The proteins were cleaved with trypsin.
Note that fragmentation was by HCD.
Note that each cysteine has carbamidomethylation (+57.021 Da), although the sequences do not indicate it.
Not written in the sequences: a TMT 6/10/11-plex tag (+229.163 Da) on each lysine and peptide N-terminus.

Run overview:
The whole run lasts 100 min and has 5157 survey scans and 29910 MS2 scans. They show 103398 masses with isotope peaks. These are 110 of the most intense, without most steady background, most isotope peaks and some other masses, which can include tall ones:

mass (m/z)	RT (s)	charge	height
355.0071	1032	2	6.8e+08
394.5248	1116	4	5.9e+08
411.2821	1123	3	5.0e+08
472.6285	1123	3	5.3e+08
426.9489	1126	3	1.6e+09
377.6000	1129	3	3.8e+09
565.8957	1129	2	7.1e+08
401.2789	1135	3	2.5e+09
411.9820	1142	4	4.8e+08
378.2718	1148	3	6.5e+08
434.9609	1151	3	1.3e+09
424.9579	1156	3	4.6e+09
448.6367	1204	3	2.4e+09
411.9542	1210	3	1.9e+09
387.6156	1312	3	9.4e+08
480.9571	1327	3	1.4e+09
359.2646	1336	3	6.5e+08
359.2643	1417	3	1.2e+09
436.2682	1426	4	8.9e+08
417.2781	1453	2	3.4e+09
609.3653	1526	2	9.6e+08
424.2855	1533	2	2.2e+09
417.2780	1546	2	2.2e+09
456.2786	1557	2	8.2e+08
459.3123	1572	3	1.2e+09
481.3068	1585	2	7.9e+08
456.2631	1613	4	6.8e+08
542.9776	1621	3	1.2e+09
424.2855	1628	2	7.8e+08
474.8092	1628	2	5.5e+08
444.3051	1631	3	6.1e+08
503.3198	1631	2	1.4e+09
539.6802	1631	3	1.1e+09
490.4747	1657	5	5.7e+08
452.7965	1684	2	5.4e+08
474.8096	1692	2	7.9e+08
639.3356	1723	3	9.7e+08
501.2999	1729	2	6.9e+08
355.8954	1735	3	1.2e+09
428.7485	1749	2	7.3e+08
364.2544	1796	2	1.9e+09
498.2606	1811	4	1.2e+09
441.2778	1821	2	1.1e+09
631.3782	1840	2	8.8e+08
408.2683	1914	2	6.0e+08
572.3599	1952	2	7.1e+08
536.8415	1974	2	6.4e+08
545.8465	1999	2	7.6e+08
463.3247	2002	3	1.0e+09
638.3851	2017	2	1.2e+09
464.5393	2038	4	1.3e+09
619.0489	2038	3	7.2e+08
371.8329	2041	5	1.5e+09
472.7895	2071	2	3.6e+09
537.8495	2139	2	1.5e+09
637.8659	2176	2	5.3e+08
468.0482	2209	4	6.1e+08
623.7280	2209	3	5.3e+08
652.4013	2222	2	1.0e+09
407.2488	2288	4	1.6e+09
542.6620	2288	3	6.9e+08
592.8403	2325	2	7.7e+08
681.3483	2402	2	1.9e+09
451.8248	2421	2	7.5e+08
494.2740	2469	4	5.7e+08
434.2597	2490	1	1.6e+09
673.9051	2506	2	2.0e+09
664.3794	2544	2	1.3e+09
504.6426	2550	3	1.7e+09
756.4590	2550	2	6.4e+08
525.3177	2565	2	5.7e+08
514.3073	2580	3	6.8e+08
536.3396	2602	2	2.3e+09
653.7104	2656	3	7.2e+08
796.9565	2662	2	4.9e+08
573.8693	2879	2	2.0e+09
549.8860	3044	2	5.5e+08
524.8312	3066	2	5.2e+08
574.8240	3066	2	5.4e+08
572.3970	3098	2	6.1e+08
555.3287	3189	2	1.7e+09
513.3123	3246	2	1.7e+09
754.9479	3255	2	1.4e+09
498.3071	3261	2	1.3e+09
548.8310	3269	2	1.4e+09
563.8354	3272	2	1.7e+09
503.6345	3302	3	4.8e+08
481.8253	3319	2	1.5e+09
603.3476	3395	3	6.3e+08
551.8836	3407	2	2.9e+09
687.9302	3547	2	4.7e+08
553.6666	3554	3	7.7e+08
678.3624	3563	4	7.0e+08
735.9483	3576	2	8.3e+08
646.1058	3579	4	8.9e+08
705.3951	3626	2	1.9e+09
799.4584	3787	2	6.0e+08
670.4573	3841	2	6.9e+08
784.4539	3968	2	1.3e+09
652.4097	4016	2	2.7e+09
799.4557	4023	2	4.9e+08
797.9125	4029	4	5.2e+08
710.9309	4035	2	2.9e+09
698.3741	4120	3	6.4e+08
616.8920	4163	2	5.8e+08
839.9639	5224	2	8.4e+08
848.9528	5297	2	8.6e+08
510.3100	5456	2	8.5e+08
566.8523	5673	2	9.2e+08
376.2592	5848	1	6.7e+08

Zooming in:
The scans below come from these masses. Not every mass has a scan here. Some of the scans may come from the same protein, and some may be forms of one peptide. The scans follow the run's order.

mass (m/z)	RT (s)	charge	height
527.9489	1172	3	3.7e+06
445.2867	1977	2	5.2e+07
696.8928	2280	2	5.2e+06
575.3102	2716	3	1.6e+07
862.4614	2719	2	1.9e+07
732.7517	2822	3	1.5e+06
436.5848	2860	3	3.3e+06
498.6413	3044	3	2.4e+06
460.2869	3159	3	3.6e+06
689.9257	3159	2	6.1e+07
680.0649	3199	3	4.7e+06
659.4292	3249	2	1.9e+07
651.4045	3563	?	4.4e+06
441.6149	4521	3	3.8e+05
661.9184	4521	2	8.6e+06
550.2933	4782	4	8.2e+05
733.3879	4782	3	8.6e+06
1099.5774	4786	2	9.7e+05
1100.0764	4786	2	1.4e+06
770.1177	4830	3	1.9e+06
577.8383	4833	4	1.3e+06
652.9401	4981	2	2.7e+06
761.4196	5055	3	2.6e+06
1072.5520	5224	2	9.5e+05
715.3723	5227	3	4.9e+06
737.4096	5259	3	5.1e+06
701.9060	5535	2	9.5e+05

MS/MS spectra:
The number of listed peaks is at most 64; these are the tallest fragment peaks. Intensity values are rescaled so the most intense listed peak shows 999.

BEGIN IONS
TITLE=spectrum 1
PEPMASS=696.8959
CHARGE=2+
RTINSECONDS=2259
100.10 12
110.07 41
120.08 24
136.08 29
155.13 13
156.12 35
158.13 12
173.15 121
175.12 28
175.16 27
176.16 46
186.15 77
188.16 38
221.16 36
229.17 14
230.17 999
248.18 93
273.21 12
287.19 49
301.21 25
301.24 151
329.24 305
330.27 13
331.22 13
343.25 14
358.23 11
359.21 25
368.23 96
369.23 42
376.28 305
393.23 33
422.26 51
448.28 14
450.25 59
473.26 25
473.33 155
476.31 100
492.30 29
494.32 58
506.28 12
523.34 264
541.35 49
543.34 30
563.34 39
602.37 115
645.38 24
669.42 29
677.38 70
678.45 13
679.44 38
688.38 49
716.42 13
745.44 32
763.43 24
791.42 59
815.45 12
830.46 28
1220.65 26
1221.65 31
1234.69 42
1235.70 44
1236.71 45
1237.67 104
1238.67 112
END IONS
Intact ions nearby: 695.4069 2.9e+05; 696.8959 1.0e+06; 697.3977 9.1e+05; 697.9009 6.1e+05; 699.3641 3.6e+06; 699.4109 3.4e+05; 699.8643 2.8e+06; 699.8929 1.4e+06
Peak labels: 376.28 y1, 602.37 y3, 716.42 y4, 830.46 y5, 287.19 b1, 450.25 b2, 563.34 b3, 677.38 b4, 791.42 b5, 422.26 a2, 763.43 a5, 688.38 precursor-NH3 2+, 136.08 immonium Y, 230.17 whole tag
Peptide call: GYLNNPEK
Estimated confidence: probable, 85%

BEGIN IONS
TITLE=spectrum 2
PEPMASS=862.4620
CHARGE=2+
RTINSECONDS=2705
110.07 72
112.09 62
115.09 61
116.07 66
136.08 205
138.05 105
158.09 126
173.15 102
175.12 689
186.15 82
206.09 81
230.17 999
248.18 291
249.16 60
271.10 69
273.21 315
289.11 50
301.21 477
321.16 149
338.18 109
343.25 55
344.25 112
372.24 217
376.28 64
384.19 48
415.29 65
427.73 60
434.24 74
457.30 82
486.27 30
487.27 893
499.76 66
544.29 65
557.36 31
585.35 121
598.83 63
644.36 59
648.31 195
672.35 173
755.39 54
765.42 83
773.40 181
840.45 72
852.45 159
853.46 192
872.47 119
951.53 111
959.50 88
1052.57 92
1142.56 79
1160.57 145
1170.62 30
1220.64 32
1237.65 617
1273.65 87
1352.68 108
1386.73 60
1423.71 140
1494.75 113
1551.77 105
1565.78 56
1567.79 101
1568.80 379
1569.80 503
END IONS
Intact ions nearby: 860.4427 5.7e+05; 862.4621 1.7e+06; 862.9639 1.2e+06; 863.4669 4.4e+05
Peak labels: 175.12 y1, 338.18 y2, 765.42 y7, 852.45 y8, 951.53 y9, 1052.57 y10, 1237.65 y12, 1352.68 y13, 1423.71 y14, 301.21 b1, 372.24 b2, 487.27 b3, 544.29 b4, 672.35 b5, 773.40 b6, 872.47 b7, 959.50 b8, 1160.57 b11, 1273.65 b12, 1386.73 b13, 158.09 y1-NH3, 321.16 y2-NH3, 434.24 y3-NH3, 1220.64 y12-NH3, 755.39 b6-H2O, 1142.56 b11-H2O, 273.21 a1, 344.25 a2, 644.36 a5, 853.46 precursor-H2O 2+, 289.11 internal SGGS, 112.09 immonium R-NH3, 136.08 immonium Y, 230.17 whole tag
Peptide call: AADGQTVSGGSILYR
Estimated confidence: secure, 99%

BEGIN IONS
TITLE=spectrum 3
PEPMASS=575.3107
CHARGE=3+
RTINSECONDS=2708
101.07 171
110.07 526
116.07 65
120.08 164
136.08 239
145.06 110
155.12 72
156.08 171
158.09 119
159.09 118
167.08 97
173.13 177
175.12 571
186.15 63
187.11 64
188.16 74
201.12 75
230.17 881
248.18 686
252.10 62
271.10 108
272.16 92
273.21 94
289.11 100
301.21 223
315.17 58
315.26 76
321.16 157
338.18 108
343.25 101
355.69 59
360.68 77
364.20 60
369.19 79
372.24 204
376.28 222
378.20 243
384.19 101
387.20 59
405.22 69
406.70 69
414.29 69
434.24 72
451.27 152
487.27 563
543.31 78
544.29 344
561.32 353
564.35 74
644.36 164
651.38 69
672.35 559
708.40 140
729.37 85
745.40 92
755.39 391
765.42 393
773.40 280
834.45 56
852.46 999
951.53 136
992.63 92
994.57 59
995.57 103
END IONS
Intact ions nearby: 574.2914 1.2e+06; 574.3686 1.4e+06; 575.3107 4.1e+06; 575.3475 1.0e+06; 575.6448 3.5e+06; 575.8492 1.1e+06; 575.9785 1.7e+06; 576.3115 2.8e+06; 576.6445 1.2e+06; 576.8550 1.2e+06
The same neutral mass as scan 2, in a different charge state and at about the same time. Shared peaks include that scan's b4, b5, b6, y1, y2, y7, y8 and y9.
Peak labels: 175.12 y1, 338.18 y2, 451.27 y3, 564.35 y4, 651.38 y5, 708.40 y6, 765.42 y7, 852.46 y8, 951.53 y9, 301.21 b1, 372.24 b2, 487.27 b3, 544.29 b4, 672.35 b5, 773.40 b6, 158.09 y1-NH3, 321.16 y2-NH3, 434.24 y3-NH3, 834.45 y8-H2O, 755.39 b6-H2O, 273.21 a1, 644.36 a5, 745.40 a6, 145.06 internal SG, 173.13 internal TV-CO, 187.11 internal VS, 201.12 internal TV, 289.11 internal SGGS, 315.17 internal GGSI, 101.07 immonium Q, 136.08 immonium Y, 230.17 whole tag
Peptide call: AADGQTVSGGSILYR
Estimated confidence: secure, 99%

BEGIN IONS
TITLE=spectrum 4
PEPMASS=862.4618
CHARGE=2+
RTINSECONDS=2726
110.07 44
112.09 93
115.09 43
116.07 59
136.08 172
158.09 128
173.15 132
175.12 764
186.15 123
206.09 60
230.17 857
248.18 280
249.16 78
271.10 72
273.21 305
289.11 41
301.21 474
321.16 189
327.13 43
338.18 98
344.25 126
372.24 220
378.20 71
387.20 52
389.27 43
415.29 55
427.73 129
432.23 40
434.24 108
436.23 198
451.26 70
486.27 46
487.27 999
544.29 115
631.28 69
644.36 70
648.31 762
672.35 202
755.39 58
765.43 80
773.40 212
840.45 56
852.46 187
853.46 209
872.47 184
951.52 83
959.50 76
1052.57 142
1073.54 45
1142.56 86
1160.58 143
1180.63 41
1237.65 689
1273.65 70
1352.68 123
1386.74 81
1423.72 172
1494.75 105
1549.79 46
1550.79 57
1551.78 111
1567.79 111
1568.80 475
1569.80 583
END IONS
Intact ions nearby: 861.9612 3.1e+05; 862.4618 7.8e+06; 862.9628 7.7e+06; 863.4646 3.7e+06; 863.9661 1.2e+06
The same precursor as scan 2 and at about the same time. Recurring here: that scan's y2, y7, y8, y9, y10, y12, y13 and y14.
Peak labels: 175.12 y1, 338.18 y2, 451.26 y3, 765.43 y7, 852.46 y8, 951.52 y9, 1052.57 y10, 1180.63 y11, 1237.65 y12, 1352.68 y13, 1423.72 y14, 301.21 b1, 372.24 b2, 487.27 b3, 544.29 b4, 672.35 b5, 773.40 b6, 872.47 b7, 959.50 b8, 1073.54 b10, 1160.58 b11, 1273.65 b12, 1386.74 b13, 158.09 y1-NH3, 321.16 y2-NH3, 434.24 y3-NH3, 755.39 b6-H2O, 1142.56 b11-H2O, 273.21 a1, 344.25 a2, 644.36 a5, 853.46 precursor-H2O 2+, 289.11 internal SGGS, 112.09 immonium R-NH3, 136.08 immonium Y, 230.17 whole tag
Peptide call: AADGQTVSGGSILYR
Estimated confidence: secure, 99%

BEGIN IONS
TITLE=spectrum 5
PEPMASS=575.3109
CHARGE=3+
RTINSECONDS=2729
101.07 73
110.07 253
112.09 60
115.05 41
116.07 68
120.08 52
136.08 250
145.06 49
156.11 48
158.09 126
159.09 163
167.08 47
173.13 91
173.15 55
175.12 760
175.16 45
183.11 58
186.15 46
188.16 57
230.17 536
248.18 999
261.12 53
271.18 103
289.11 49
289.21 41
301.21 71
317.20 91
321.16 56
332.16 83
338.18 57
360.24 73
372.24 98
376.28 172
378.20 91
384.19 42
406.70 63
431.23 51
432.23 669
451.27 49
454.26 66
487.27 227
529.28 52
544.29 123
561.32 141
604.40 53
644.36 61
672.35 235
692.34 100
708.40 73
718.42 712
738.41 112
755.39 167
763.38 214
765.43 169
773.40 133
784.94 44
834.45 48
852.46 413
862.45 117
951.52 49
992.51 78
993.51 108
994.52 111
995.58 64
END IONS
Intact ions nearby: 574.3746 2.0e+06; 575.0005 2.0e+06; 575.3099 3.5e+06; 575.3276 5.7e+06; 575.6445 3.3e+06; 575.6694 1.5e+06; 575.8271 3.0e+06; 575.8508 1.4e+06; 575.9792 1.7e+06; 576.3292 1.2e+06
The same precursor as scan 3 and at about the same time. Shared peaks include scan 3's b6, y1, y2, y3, y6, y7, y8 and y9.
Peak labels: 175.12 y1, 338.18 y2, 451.27 y3, 708.40 y6, 765.43 y7, 852.46 y8, 951.52 y9, 301.21 b1, 372.24 b2, 487.27 b3, 544.29 b4, 672.35 b5, 773.40 b6, 158.09 y1-NH3, 321.16 y2-NH3, 834.45 y8-H2O, 755.39 b6-H2O, 644.36 a5, 289.11 internal SGGS, 101.07 immonium Q, 112.09 immonium R-NH3, 136.08 immonium Y, 230.17 whole tag
Peptide call: AADGQTVSGGSILYR
Estimated confidence: secure, 99%

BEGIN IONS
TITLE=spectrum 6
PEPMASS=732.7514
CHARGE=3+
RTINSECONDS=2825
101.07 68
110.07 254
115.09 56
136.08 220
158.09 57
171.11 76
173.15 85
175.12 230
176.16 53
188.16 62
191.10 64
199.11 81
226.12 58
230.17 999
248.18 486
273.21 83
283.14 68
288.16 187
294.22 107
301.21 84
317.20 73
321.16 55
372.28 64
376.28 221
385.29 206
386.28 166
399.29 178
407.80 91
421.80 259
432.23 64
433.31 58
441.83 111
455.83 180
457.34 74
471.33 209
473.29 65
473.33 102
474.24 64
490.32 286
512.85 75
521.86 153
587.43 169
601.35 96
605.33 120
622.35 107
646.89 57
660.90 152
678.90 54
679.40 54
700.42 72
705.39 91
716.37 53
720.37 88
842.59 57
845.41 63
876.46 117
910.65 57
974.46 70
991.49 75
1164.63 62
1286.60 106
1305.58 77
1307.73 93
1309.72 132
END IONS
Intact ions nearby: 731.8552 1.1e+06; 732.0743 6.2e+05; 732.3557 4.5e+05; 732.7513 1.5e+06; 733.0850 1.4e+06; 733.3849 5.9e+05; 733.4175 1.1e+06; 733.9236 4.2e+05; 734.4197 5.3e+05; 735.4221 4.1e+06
Peak labels: 175.12 y1, 474.24 y4, 716.37 y6, 845.41 y7, 974.46 y8, 1286.60 y11, 587.43 b1, 294.22 b1 2+, 399.29 b3 2+, 910.65 b4, 455.83 b4 2+, 158.09 y1-NH3, 101.07 immonium Q, 230.17 whole tag
Peptide call: KPILPSQEELEANNR
Estimated confidence: secure, 99%

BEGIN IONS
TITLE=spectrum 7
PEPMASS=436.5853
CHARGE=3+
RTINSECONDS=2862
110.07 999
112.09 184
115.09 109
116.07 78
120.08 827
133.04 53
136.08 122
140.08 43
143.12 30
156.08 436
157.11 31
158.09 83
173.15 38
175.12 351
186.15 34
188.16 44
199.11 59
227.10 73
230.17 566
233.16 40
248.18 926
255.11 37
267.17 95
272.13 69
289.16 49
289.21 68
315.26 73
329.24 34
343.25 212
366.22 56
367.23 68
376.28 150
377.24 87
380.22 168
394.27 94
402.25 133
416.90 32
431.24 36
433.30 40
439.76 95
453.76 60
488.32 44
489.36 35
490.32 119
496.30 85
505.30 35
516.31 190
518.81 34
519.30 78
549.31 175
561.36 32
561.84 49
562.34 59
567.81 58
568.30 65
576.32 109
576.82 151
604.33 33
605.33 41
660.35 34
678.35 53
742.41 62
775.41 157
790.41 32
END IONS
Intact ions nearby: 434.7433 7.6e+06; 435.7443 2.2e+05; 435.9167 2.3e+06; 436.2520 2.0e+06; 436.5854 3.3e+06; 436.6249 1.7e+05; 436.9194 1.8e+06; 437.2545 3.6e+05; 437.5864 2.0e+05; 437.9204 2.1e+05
Peak labels: 175.12 y1, 289.16 y2, 402.25 y3, 549.31 y4, 678.35 y5, 775.41 y6, 377.24 b1, 267.17 b2 2+, 380.22 b4 2+, 453.76 b5 2+, 157.11 y1-H2O, 158.09 y1-NH3, 272.13 y2-NH3, 660.35 y5-H2O, 516.31 b2-NH3, 742.41 b4-NH3, 112.09 immonium R-NH3, 120.08 immonium F, 230.17 whole tag
Peptide call: FRPEFLNR
Estimated confidence: secure, 99%

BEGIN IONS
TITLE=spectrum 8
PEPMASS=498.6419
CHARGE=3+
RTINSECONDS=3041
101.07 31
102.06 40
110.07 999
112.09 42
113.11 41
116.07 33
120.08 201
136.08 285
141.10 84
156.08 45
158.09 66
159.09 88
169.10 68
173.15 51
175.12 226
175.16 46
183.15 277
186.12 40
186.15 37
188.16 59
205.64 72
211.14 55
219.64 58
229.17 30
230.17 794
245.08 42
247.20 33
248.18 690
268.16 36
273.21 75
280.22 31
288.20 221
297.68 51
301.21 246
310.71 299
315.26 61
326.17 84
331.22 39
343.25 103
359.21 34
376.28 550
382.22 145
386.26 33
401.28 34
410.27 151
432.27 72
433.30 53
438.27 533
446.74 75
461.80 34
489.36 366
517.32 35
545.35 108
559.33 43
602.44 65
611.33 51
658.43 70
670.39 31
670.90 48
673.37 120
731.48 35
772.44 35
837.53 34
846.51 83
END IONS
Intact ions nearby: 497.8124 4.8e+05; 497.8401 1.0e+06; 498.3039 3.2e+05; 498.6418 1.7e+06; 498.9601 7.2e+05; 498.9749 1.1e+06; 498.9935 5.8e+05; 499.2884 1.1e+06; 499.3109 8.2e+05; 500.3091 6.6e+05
Peak labels: 376.28 y1, 489.36 y2, 602.44 y3, 731.48 y4, 846.51 y5, 301.21 b1, 438.27 b2, 219.64 b2 2+, 268.16 b3 2+, 382.22 b5 2+, 446.74 b6 2+, 273.21 a1, 410.27 a2, 183.15 internal PI-CO, 211.14 internal PI, 245.08 internal DE, 326.17 internal PID, 102.06 immonium E, 110.07 immonium H, 230.17 whole tag
Peptide call: AHPIDELLK
Estimated confidence: secure, 99%

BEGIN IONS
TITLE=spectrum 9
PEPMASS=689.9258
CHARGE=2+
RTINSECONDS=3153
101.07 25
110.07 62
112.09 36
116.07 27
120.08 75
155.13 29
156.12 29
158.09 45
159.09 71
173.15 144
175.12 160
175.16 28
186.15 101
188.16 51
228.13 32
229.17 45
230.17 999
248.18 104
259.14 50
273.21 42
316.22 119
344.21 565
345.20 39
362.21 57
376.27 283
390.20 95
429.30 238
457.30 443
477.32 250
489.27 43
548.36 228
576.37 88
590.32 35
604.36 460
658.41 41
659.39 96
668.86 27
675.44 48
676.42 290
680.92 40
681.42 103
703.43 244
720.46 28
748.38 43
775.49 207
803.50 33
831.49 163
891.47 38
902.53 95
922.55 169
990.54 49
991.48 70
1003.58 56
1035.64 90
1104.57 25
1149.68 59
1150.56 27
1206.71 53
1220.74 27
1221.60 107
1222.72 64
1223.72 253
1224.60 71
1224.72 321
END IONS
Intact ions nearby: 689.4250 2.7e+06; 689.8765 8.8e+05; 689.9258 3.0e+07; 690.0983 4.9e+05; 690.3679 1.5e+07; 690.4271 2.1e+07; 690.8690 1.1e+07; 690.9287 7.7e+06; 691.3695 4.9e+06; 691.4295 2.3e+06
Peak labels: 376.27 y1, 477.32 y2, 548.36 y3, 676.42 y4, 775.49 y5, 922.55 y6, 1035.64 y7, 344.21 b1, 457.30 b2, 604.36 b3, 703.43 b4, 831.49 b5, 902.53 b6, 1003.58 b7, 658.41 y4-H2O, 659.39 y4-NH3, 316.22 a1, 429.30 a2, 576.37 a3, 675.44 a4, 803.50 a5, 680.92 precursor-H2O 2+, 681.42 precursor-NH3 2+, 228.13 internal VQ, 101.07 immonium Q, 120.08 immonium F, 230.17 whole tag
Peptide call: NLFVQATK
Estimated confidence: secure, 99%
Looks chimeric with: CVTTGWGLTR (2+), giving 175.12 y1, 489.27 b2, 590.32 b3, 748.38 b5, 891.47 y8, 990.54 y9, 1104.57 b8

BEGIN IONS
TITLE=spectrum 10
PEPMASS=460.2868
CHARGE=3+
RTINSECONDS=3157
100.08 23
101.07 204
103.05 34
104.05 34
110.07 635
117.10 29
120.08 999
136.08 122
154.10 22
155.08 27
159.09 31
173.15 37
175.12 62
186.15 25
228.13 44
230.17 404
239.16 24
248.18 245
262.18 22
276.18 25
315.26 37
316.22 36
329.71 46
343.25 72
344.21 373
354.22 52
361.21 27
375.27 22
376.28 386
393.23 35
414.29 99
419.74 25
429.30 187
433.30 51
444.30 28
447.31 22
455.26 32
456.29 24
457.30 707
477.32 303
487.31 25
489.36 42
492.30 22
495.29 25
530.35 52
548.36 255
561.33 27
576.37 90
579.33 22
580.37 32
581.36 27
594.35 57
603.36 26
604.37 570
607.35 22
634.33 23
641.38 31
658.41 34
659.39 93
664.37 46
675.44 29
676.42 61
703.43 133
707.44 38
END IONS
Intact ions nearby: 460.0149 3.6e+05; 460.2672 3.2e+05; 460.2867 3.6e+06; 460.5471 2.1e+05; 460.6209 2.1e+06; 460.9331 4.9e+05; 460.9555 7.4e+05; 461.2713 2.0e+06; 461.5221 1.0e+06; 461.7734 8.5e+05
The same neutral mass as scan 9, in a different charge state and at about the same time. The peaks in common include that scan's b1, b2, b3, b4, y1, y2, y3 and y4.
Peak labels: 376.28 y1, 477.32 y2, 239.16 y2 2+, 548.36 y3, 676.42 y4, 344.21 b1, 457.30 b2, 604.37 b3, 703.43 b4, 530.35 y3-H2O, 658.41 y4-H2O, 659.39 y4-NH3, 329.71 y4-H2O 2+, 316.22 a1, 429.30 a2, 576.37 a3, 675.44 a4, 228.13 internal VQ, 101.07 immonium Q, 120.08 immonium F, 230.17 whole tag
Peptide call: NLFVQATK
Estimated confidence: secure, 99%

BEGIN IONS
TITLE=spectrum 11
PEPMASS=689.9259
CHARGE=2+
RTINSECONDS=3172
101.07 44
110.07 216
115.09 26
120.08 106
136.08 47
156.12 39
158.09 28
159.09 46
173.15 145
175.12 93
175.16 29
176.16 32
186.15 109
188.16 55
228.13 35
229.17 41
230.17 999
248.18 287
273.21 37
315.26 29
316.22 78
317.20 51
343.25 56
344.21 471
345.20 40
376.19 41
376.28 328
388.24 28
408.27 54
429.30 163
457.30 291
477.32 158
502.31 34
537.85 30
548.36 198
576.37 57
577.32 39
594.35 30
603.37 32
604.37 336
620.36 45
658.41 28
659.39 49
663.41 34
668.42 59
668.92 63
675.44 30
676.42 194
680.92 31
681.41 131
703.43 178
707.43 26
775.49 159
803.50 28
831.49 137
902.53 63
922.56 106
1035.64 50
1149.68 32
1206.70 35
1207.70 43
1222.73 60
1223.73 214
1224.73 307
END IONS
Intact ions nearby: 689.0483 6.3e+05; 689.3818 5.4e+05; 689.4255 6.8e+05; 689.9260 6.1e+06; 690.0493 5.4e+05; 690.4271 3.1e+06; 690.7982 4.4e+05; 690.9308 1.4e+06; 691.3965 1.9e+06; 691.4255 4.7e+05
The same precursor as scan 9 and at about the same time. Recurring here: scan 9's b6, y1, y2, y3, y4, y5, y6 and y7.
Peak labels: 376.28 y1, 477.32 y2, 548.36 y3, 676.42 y4, 775.49 y5, 922.56 y6, 1035.64 y7, 344.21 b1, 457.30 b2, 604.37 b3, 703.43 b4, 831.49 b5, 902.53 b6, 658.41 y4-H2O, 659.39 y4-NH3, 316.22 a1, 429.30 a2, 576.37 a3, 675.44 a4, 803.50 a5, 680.92 precursor-H2O 2+, 681.41 precursor-NH3 2+, 228.13 internal VQ, 101.07 immonium Q, 120.08 immonium F, 230.17 whole tag
Peptide call: NLFVQATK
Estimated confidence: secure, 99%

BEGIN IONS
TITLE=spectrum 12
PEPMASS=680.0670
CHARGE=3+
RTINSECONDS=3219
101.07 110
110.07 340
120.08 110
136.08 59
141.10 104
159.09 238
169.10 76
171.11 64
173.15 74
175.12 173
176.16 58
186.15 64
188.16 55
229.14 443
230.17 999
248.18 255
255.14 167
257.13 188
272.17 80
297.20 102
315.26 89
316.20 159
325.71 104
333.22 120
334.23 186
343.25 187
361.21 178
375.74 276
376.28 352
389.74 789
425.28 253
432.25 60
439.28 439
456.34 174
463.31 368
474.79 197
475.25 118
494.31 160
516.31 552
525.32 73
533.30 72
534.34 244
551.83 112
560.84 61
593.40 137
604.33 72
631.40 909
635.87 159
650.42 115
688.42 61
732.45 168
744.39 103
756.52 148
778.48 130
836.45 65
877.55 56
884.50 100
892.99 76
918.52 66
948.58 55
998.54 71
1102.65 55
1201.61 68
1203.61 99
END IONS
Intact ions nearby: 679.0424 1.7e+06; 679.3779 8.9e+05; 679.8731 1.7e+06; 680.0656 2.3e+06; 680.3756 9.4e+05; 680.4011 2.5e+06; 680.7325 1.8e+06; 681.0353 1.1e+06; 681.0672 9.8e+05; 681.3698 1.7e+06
Peak labels: 376.28 y1, 463.31 y2, 534.34 y3, 631.40 y4, 316.20 y4 2+, 732.45 y5, 918.52 y6, 343.25 b1, 456.34 b2, 593.40 b3, 297.20 b3 2+, 650.42 b4, 325.71 b4 2+, 778.48 b5, 389.74 b5 2+, 877.55 b6, 439.28 b6 2+, 948.58 b7, 474.79 b7 2+, 525.32 b8 2+, 560.84 b9 2+, 516.31 b8-H2O 2+, 1102.65 b9-H2O, 551.83 b9-H2O 2+, 315.26 a1, 141.10 internal PA-CO, 169.10 internal PA, 171.11 internal VA, 101.07 immonium Q, 110.07 immonium H, 159.09 immonium W, 230.17 whole tag
Peptide call: LLHGQVATAWTPASK
Estimated confidence: secure, 99%

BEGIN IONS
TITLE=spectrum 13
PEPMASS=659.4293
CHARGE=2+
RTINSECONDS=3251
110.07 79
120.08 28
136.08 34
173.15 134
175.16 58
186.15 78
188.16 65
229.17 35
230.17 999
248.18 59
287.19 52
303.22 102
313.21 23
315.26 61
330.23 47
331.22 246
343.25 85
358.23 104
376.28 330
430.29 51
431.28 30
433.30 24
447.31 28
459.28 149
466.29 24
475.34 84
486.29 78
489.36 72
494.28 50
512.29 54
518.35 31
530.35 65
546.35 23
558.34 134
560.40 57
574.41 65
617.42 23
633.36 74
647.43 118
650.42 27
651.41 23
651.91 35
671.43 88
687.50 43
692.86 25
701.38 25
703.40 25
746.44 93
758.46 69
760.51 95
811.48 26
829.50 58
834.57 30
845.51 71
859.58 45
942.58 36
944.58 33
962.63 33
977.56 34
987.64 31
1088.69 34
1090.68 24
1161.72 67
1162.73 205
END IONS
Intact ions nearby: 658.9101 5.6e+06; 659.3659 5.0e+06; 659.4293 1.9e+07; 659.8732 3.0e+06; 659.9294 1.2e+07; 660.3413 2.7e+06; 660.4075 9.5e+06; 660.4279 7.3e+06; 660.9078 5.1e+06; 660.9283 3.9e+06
Peak labels: 376.28 y1, 489.36 y2, 560.40 y3, 647.43 y4, 760.51 y5, 859.58 y6, 987.64 y7, 331.22 b1, 459.28 b2, 558.34 b3, 671.43 b4, 758.46 b5, 829.50 b6, 942.58 b7, 811.48 b6-H2O, 303.22 a1, 431.28 a2, 530.35 a3, 650.42 precursor-H2O 2+, 230.17 whole tag
Peptide call: TQVLSALK
Estimated confidence: secure, 99%

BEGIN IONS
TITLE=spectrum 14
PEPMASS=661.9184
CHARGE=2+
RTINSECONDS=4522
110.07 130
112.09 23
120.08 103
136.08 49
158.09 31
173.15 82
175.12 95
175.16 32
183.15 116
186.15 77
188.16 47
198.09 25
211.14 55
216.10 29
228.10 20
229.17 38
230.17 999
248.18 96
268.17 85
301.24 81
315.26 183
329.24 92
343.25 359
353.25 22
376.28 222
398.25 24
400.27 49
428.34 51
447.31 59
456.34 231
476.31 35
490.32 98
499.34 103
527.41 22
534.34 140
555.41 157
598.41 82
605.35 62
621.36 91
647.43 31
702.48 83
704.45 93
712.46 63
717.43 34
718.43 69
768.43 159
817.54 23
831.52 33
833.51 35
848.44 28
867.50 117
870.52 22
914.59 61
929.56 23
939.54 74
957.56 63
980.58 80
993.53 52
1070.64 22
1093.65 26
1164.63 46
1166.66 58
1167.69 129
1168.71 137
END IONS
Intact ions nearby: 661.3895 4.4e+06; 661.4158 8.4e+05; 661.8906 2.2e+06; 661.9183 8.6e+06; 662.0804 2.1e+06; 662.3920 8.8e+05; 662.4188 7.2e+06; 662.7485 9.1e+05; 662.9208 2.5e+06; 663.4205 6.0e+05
Peak labels: 376.28 y1, 490.32 y2, 621.36 y3, 768.43 y4, 867.50 y5, 980.58 y6, 343.25 b1, 456.34 b2, 555.41 b3, 702.48 b4, 833.51 b5, 315.26 a1, 428.34 a2, 527.41 a3, 120.08 immonium F, 230.17 whole tag
Peptide call: LIVFMNK
Estimated confidence: secure, 99%

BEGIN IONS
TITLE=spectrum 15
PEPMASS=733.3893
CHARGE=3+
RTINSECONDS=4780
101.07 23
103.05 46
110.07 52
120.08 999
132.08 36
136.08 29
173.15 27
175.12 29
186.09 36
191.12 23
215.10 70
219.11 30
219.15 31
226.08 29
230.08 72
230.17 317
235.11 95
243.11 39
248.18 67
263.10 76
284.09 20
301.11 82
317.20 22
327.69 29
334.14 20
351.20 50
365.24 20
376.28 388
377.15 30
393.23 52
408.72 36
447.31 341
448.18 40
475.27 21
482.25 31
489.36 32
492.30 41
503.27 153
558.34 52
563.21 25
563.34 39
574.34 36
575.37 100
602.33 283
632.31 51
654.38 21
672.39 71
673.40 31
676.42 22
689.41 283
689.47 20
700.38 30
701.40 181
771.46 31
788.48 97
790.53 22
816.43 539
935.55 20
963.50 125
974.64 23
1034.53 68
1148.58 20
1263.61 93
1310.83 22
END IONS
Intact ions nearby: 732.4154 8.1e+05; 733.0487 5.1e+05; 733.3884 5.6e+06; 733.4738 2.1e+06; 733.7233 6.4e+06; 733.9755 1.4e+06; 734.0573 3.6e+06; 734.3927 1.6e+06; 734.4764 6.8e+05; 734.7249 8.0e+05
Peak labels: 376.28 y1, 447.31 y2, 575.37 y3, 689.41 y4, 788.48 y5, 935.55 y6, 317.20 b1, 503.27 b3, 602.33 b4, 701.40 b5, 816.43 b6, 963.50 b7, 1034.53 b8, 1148.58 b9, 1263.61 b10, 558.34 y3-NH3, 672.39 y4-NH3, 771.46 y5-NH3, 475.27 a3, 574.34 a4, 186.09 internal AN, 191.12 internal FA-CO, 215.10 internal VD, 219.11 internal FA, 230.08 internal ND, 235.11 internal DF-CO, 243.11 internal NQ, 263.10 internal DF, 301.11 internal AND, 334.14 internal DFA, 377.15 internal NDF, 448.18 internal DFAN, 101.07 immonium Q, 120.08 immonium F, 230.17 whole tag
Peptide call: SGEVVDFANDFVNQAK
Estimated confidence: secure, 99%

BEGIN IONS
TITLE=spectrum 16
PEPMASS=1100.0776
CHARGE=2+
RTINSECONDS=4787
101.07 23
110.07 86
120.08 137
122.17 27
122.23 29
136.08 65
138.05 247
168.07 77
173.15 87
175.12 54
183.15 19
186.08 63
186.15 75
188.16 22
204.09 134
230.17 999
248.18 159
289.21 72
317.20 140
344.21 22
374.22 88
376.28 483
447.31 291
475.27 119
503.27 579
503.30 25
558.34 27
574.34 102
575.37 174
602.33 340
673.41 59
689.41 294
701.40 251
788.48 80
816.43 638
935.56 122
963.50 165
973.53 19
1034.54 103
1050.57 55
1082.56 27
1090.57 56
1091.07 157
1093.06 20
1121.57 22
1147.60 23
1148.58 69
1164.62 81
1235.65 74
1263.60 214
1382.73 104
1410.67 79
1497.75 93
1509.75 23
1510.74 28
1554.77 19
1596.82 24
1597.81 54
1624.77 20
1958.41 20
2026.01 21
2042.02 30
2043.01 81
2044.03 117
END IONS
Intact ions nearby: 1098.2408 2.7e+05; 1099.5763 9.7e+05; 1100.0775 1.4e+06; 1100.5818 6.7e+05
Peak labels: 376.28 y1, 447.31 y2, 575.37 y3, 689.41 y4, 788.48 y5, 1050.57 y7, 1164.62 y8, 1235.65 y9, 1382.73 y10, 1497.75 y11, 1596.82 y12, 317.20 b1, 374.22 b2, 503.27 b3, 602.33 b4, 701.40 b5, 816.43 b6, 963.50 b7, 1034.54 b8, 1148.58 b9, 1263.60 b10, 1410.67 b11, 1509.75 b12, 558.34 y3-NH3, 1147.60 y8-NH3, 289.21 a1, 475.27 a3, 574.34 a4, 673.41 a5, 1090.57 precursor-H2O 2+, 1091.07 precursor-NH3 2+, 101.07 immonium Q, 120.08 immonium F, 230.17 whole tag, 1597.81 y12 isotope
Peptide call: SGEVVDFANDFVNQAK picked at isotope +1
Estimated confidence: secure, 99%

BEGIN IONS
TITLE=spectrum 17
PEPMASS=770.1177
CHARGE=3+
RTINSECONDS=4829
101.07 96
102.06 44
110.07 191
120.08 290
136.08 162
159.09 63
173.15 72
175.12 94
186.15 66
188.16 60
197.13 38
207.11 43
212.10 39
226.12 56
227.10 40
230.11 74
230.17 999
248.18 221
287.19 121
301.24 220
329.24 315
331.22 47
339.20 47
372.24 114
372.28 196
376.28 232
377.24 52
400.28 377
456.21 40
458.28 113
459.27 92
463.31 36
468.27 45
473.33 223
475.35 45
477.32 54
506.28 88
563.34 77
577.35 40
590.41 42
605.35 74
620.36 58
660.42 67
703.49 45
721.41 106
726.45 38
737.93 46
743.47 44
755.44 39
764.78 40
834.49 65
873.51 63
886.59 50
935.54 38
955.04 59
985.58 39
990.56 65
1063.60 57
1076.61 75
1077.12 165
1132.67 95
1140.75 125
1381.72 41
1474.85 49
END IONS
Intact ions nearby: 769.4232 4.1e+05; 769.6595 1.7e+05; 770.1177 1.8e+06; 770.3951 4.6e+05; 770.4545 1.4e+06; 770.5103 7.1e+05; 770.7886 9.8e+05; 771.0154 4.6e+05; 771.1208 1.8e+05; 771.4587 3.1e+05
Peak labels: 376.28 y1, 473.33 y2, 743.47 y4, 372.24 y4 2+, 1132.67 y7, 1474.85 y10, 737.93 y10 2+, 873.51 y13 2+, 955.04 y14 2+, 990.56 y15 2+, 329.24 b1, 400.28 b2, 563.34 b3, 620.36 b4, 721.41 b5, 834.49 b6, 935.54 b7, 1063.60 b8, 726.45 y4-NH3, 301.24 a1, 372.28 a2, 212.10 internal TQ-H2O, 230.11 internal TQ, 101.07 immonium Q, 102.06 immonium E, 120.08 immonium F, 136.08 immonium Y, 230.17 whole tag
Peptide call: VAYGTLTQLFLENRPK
Estimated confidence: secure, 99%

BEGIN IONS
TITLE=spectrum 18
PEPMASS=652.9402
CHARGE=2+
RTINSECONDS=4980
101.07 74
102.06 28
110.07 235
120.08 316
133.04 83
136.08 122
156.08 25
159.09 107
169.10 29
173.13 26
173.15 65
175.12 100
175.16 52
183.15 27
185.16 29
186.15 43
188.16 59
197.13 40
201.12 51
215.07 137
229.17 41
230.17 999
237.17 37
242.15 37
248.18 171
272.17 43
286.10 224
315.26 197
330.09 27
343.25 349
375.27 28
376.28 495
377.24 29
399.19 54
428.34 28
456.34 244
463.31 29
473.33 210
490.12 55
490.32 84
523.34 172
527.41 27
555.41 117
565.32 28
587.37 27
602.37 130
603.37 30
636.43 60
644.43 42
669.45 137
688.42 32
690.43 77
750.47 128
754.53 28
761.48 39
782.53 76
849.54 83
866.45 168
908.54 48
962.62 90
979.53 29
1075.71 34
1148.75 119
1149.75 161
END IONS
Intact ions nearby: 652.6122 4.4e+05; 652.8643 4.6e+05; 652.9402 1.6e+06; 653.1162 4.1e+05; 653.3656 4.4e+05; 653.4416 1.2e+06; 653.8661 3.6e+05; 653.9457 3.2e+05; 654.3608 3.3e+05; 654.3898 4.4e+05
Peak labels: 376.28 y1, 523.34 y2, 636.43 y3, 750.47 y4, 849.54 y5, 962.62 y6, 343.25 b1, 456.34 b2, 555.41 b3, 669.45 b4, 782.53 b5, 315.26 a1, 428.34 a2, 527.41 a3, 754.53 a5, 644.43 precursor-NH3 2+, 120.08 immonium F, 230.17 whole tag
Peptide call: LLVNIFK
Estimated confidence: secure, 99%
Looks chimeric with: FTSSVDIQIVGDDLTVTNPK (4+), giving 473.33 y2, 565.32 b3, 587.37 y3, 688.42 y4, 866.45 b6, 979.53 b7

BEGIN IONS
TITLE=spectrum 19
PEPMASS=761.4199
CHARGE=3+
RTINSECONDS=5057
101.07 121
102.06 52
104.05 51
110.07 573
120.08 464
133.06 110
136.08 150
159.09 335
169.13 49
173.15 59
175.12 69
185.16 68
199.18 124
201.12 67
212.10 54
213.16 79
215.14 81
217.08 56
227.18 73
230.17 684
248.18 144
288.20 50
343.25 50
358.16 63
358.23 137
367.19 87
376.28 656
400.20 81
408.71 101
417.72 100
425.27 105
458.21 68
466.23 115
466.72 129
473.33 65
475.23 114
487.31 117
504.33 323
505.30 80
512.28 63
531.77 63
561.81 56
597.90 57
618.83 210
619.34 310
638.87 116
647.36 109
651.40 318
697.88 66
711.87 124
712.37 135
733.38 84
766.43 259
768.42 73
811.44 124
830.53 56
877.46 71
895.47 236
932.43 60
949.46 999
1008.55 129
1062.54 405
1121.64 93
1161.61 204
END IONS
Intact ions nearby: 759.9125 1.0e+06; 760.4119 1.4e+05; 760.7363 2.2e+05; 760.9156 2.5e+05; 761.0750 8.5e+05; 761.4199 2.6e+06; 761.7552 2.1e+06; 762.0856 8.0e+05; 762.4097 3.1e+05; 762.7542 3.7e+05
Peak labels: 376.28 y1, 504.33 y2, 651.40 y3, 766.43 y4, 895.47 y5, 1008.55 y6, 1121.64 y7, 358.23 b1, 505.30 b2, 619.34 b3, 733.38 b4, 949.46 b6, 1062.54 b7, 1161.61 b8, 487.31 y2-NH3, 877.46 y5-H2O, 932.43 b6-NH3, 185.16 internal IV-CO, 199.18 internal LL-CO, 213.16 internal IV, 217.08 internal TD, 227.18 internal LL, 358.16 internal LED, 101.07 immonium Q, 102.06 immonium E, 120.08 immonium F, 230.17 whole tag
Peptide call: QFNNTDIVLLEDFQK
Estimated confidence: secure, 99%

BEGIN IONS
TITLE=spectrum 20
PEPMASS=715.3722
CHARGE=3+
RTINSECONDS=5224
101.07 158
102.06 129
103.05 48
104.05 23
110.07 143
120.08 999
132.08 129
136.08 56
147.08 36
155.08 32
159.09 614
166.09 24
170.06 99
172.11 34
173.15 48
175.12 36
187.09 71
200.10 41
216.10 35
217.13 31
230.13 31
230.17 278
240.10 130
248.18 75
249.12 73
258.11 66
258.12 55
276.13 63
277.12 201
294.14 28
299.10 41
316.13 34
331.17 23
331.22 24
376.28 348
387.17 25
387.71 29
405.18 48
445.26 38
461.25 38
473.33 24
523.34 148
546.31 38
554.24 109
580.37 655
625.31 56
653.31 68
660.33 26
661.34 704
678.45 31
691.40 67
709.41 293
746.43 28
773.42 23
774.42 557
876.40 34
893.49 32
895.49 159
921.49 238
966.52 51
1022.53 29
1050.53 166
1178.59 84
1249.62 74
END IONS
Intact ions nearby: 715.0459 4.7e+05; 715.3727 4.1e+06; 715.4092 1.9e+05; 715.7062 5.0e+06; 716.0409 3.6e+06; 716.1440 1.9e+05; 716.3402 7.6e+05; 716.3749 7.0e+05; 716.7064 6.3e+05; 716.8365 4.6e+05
Peak labels: 376.28 y1, 523.34 y2, 580.37 y3, 709.41 y4, 895.49 y5, 966.52 y6, 331.22 b1, 445.26 b2, 546.31 b3, 661.34 b4, 774.42 b5, 921.49 b6, 1050.53 b7, 1178.59 b8, 1249.62 b9, 691.40 y4-H2O, 746.43 a5, 893.49 a6, 1022.53 a7, 172.11 internal QA-CO, 200.10 internal QA, 230.13 internal AW-CO, 240.10 internal EQ-H2O, 249.12 internal FE-CO, 258.11 internal EQ, 258.12 internal AW, 277.12 internal FE, 316.13 internal WE, 387.17 internal AWE, 405.18 internal FEQ, 101.07 immonium Q, 102.06 immonium E, 120.08 immonium F, 159.09 immonium W, 230.17 whole tag
Peptide call: TNTDIFEQAWEGFK
Estimated confidence: secure, 99%

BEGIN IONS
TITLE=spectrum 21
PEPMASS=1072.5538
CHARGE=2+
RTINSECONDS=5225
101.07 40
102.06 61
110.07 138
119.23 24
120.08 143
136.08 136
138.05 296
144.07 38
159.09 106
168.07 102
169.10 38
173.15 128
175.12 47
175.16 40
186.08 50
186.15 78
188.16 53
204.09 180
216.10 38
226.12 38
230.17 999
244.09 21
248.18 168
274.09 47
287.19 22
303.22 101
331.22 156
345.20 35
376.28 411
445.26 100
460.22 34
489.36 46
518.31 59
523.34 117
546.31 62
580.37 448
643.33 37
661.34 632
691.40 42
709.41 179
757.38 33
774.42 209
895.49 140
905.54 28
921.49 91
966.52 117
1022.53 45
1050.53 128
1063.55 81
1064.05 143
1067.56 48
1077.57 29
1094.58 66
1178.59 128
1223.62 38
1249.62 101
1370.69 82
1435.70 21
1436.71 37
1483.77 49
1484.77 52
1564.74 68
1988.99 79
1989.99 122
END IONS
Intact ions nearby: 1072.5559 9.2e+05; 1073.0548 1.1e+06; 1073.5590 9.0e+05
Same neutral mass as scan 20, at another charge and at about the same time. Recurring here: that scan's b8, b9, y1, y2, y3, y4, y5 and y6.
Peak labels: 376.28 y1, 523.34 y2, 580.37 y3, 709.41 y4, 895.49 y5, 966.52 y6, 1094.58 y7, 1223.62 y8, 1370.69 y9, 1483.77 y10, 331.22 b1, 445.26 b2, 546.31 b3, 661.34 b4, 774.42 b5, 921.49 b6, 1050.53 b7, 1178.59 b8, 1249.62 b9, 1435.70 b10, 1564.74 b11, 691.40 y4-H2O, 643.33 b4-H2O, 303.22 a1, 518.31 a3, 1022.53 a7, 1063.55 precursor-H2O 2+, 1064.05 precursor-NH3 2+, 216.10 internal NT, 101.07 immonium Q, 102.06 immonium E, 120.08 immonium F, 159.09 immonium W, 230.17 whole tag, 1484.77 y10 isotope
Peptide call: TNTDIFEQAWEGFK
Estimated confidence: secure, 99%

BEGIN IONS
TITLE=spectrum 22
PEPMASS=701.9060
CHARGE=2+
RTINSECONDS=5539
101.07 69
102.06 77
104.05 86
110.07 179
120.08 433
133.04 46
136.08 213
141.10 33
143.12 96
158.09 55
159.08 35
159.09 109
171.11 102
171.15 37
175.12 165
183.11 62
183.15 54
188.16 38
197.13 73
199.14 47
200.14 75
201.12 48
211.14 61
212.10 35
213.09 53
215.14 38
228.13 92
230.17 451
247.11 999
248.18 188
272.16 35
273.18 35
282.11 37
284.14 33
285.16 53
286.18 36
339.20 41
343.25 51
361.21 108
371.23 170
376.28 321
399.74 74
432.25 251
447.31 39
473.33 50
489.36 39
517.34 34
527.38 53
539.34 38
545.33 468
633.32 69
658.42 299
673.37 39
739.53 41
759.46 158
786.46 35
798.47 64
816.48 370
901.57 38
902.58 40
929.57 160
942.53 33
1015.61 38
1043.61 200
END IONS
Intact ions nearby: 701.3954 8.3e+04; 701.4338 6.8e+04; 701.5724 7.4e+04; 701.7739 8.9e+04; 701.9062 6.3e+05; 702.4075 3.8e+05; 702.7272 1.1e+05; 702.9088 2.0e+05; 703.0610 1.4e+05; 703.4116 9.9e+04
Peak labels: 247.11 y2, 361.21 b1, 432.25 b2, 545.33 b3, 658.42 b4, 759.46 b5, 816.48 b6, 929.57 b7, 1043.61 b8, 798.47 b6-H2O, 517.34 a3, 901.57 a7, 1015.61 a8, 143.12 internal GL-CO, 159.08 internal TG, 171.11 internal GL, 183.15 internal LP-CO, 197.13 internal IT-H2O, 200.14 internal LN-CO, 211.14 internal LP, 215.14 internal IT, 228.13 internal LN, 272.16 internal ITG, 285.16 internal GLN, 104.05 immonium M, 230.17 whole tag, 902.58 a7 isotope
Peptide call: MAIITGLNLPM
Estimated confidence: secure, 99%

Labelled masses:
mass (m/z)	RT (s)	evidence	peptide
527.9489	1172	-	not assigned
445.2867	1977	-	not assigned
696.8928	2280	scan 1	GYLNNPEK
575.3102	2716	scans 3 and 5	AADGQTVSGGSILYR
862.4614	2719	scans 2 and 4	AADGQTVSGGSILYR
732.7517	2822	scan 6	KPILPSQEELEANNR
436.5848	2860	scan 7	FRPEFLNR
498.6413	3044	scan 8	AHPIDELLK
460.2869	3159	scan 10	NLFVQATK
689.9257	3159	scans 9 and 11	NLFVQATK
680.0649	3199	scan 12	LLHGQVATAWTPASK
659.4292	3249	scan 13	TQVLSALK
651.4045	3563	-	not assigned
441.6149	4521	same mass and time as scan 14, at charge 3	LIVFMNK
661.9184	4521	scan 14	LIVFMNK
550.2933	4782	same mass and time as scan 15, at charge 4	SGEVVDFANDFVNQAK
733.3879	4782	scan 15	SGEVVDFANDFVNQAK
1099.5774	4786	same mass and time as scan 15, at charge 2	SGEVVDFANDFVNQAK
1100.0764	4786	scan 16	SGEVVDFANDFVNQAK picked at isotope +1
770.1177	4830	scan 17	VAYGTLTQLFLENRPK
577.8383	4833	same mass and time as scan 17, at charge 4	VAYGTLTQLFLENRPK
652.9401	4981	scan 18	LLVNIFK
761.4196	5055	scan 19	QFNNTDIVLLEDFQK
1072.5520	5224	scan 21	TNTDIFEQAWEGFK
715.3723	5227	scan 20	TNTDIFEQAWEGFK
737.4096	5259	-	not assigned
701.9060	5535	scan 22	MAIITGLNLPM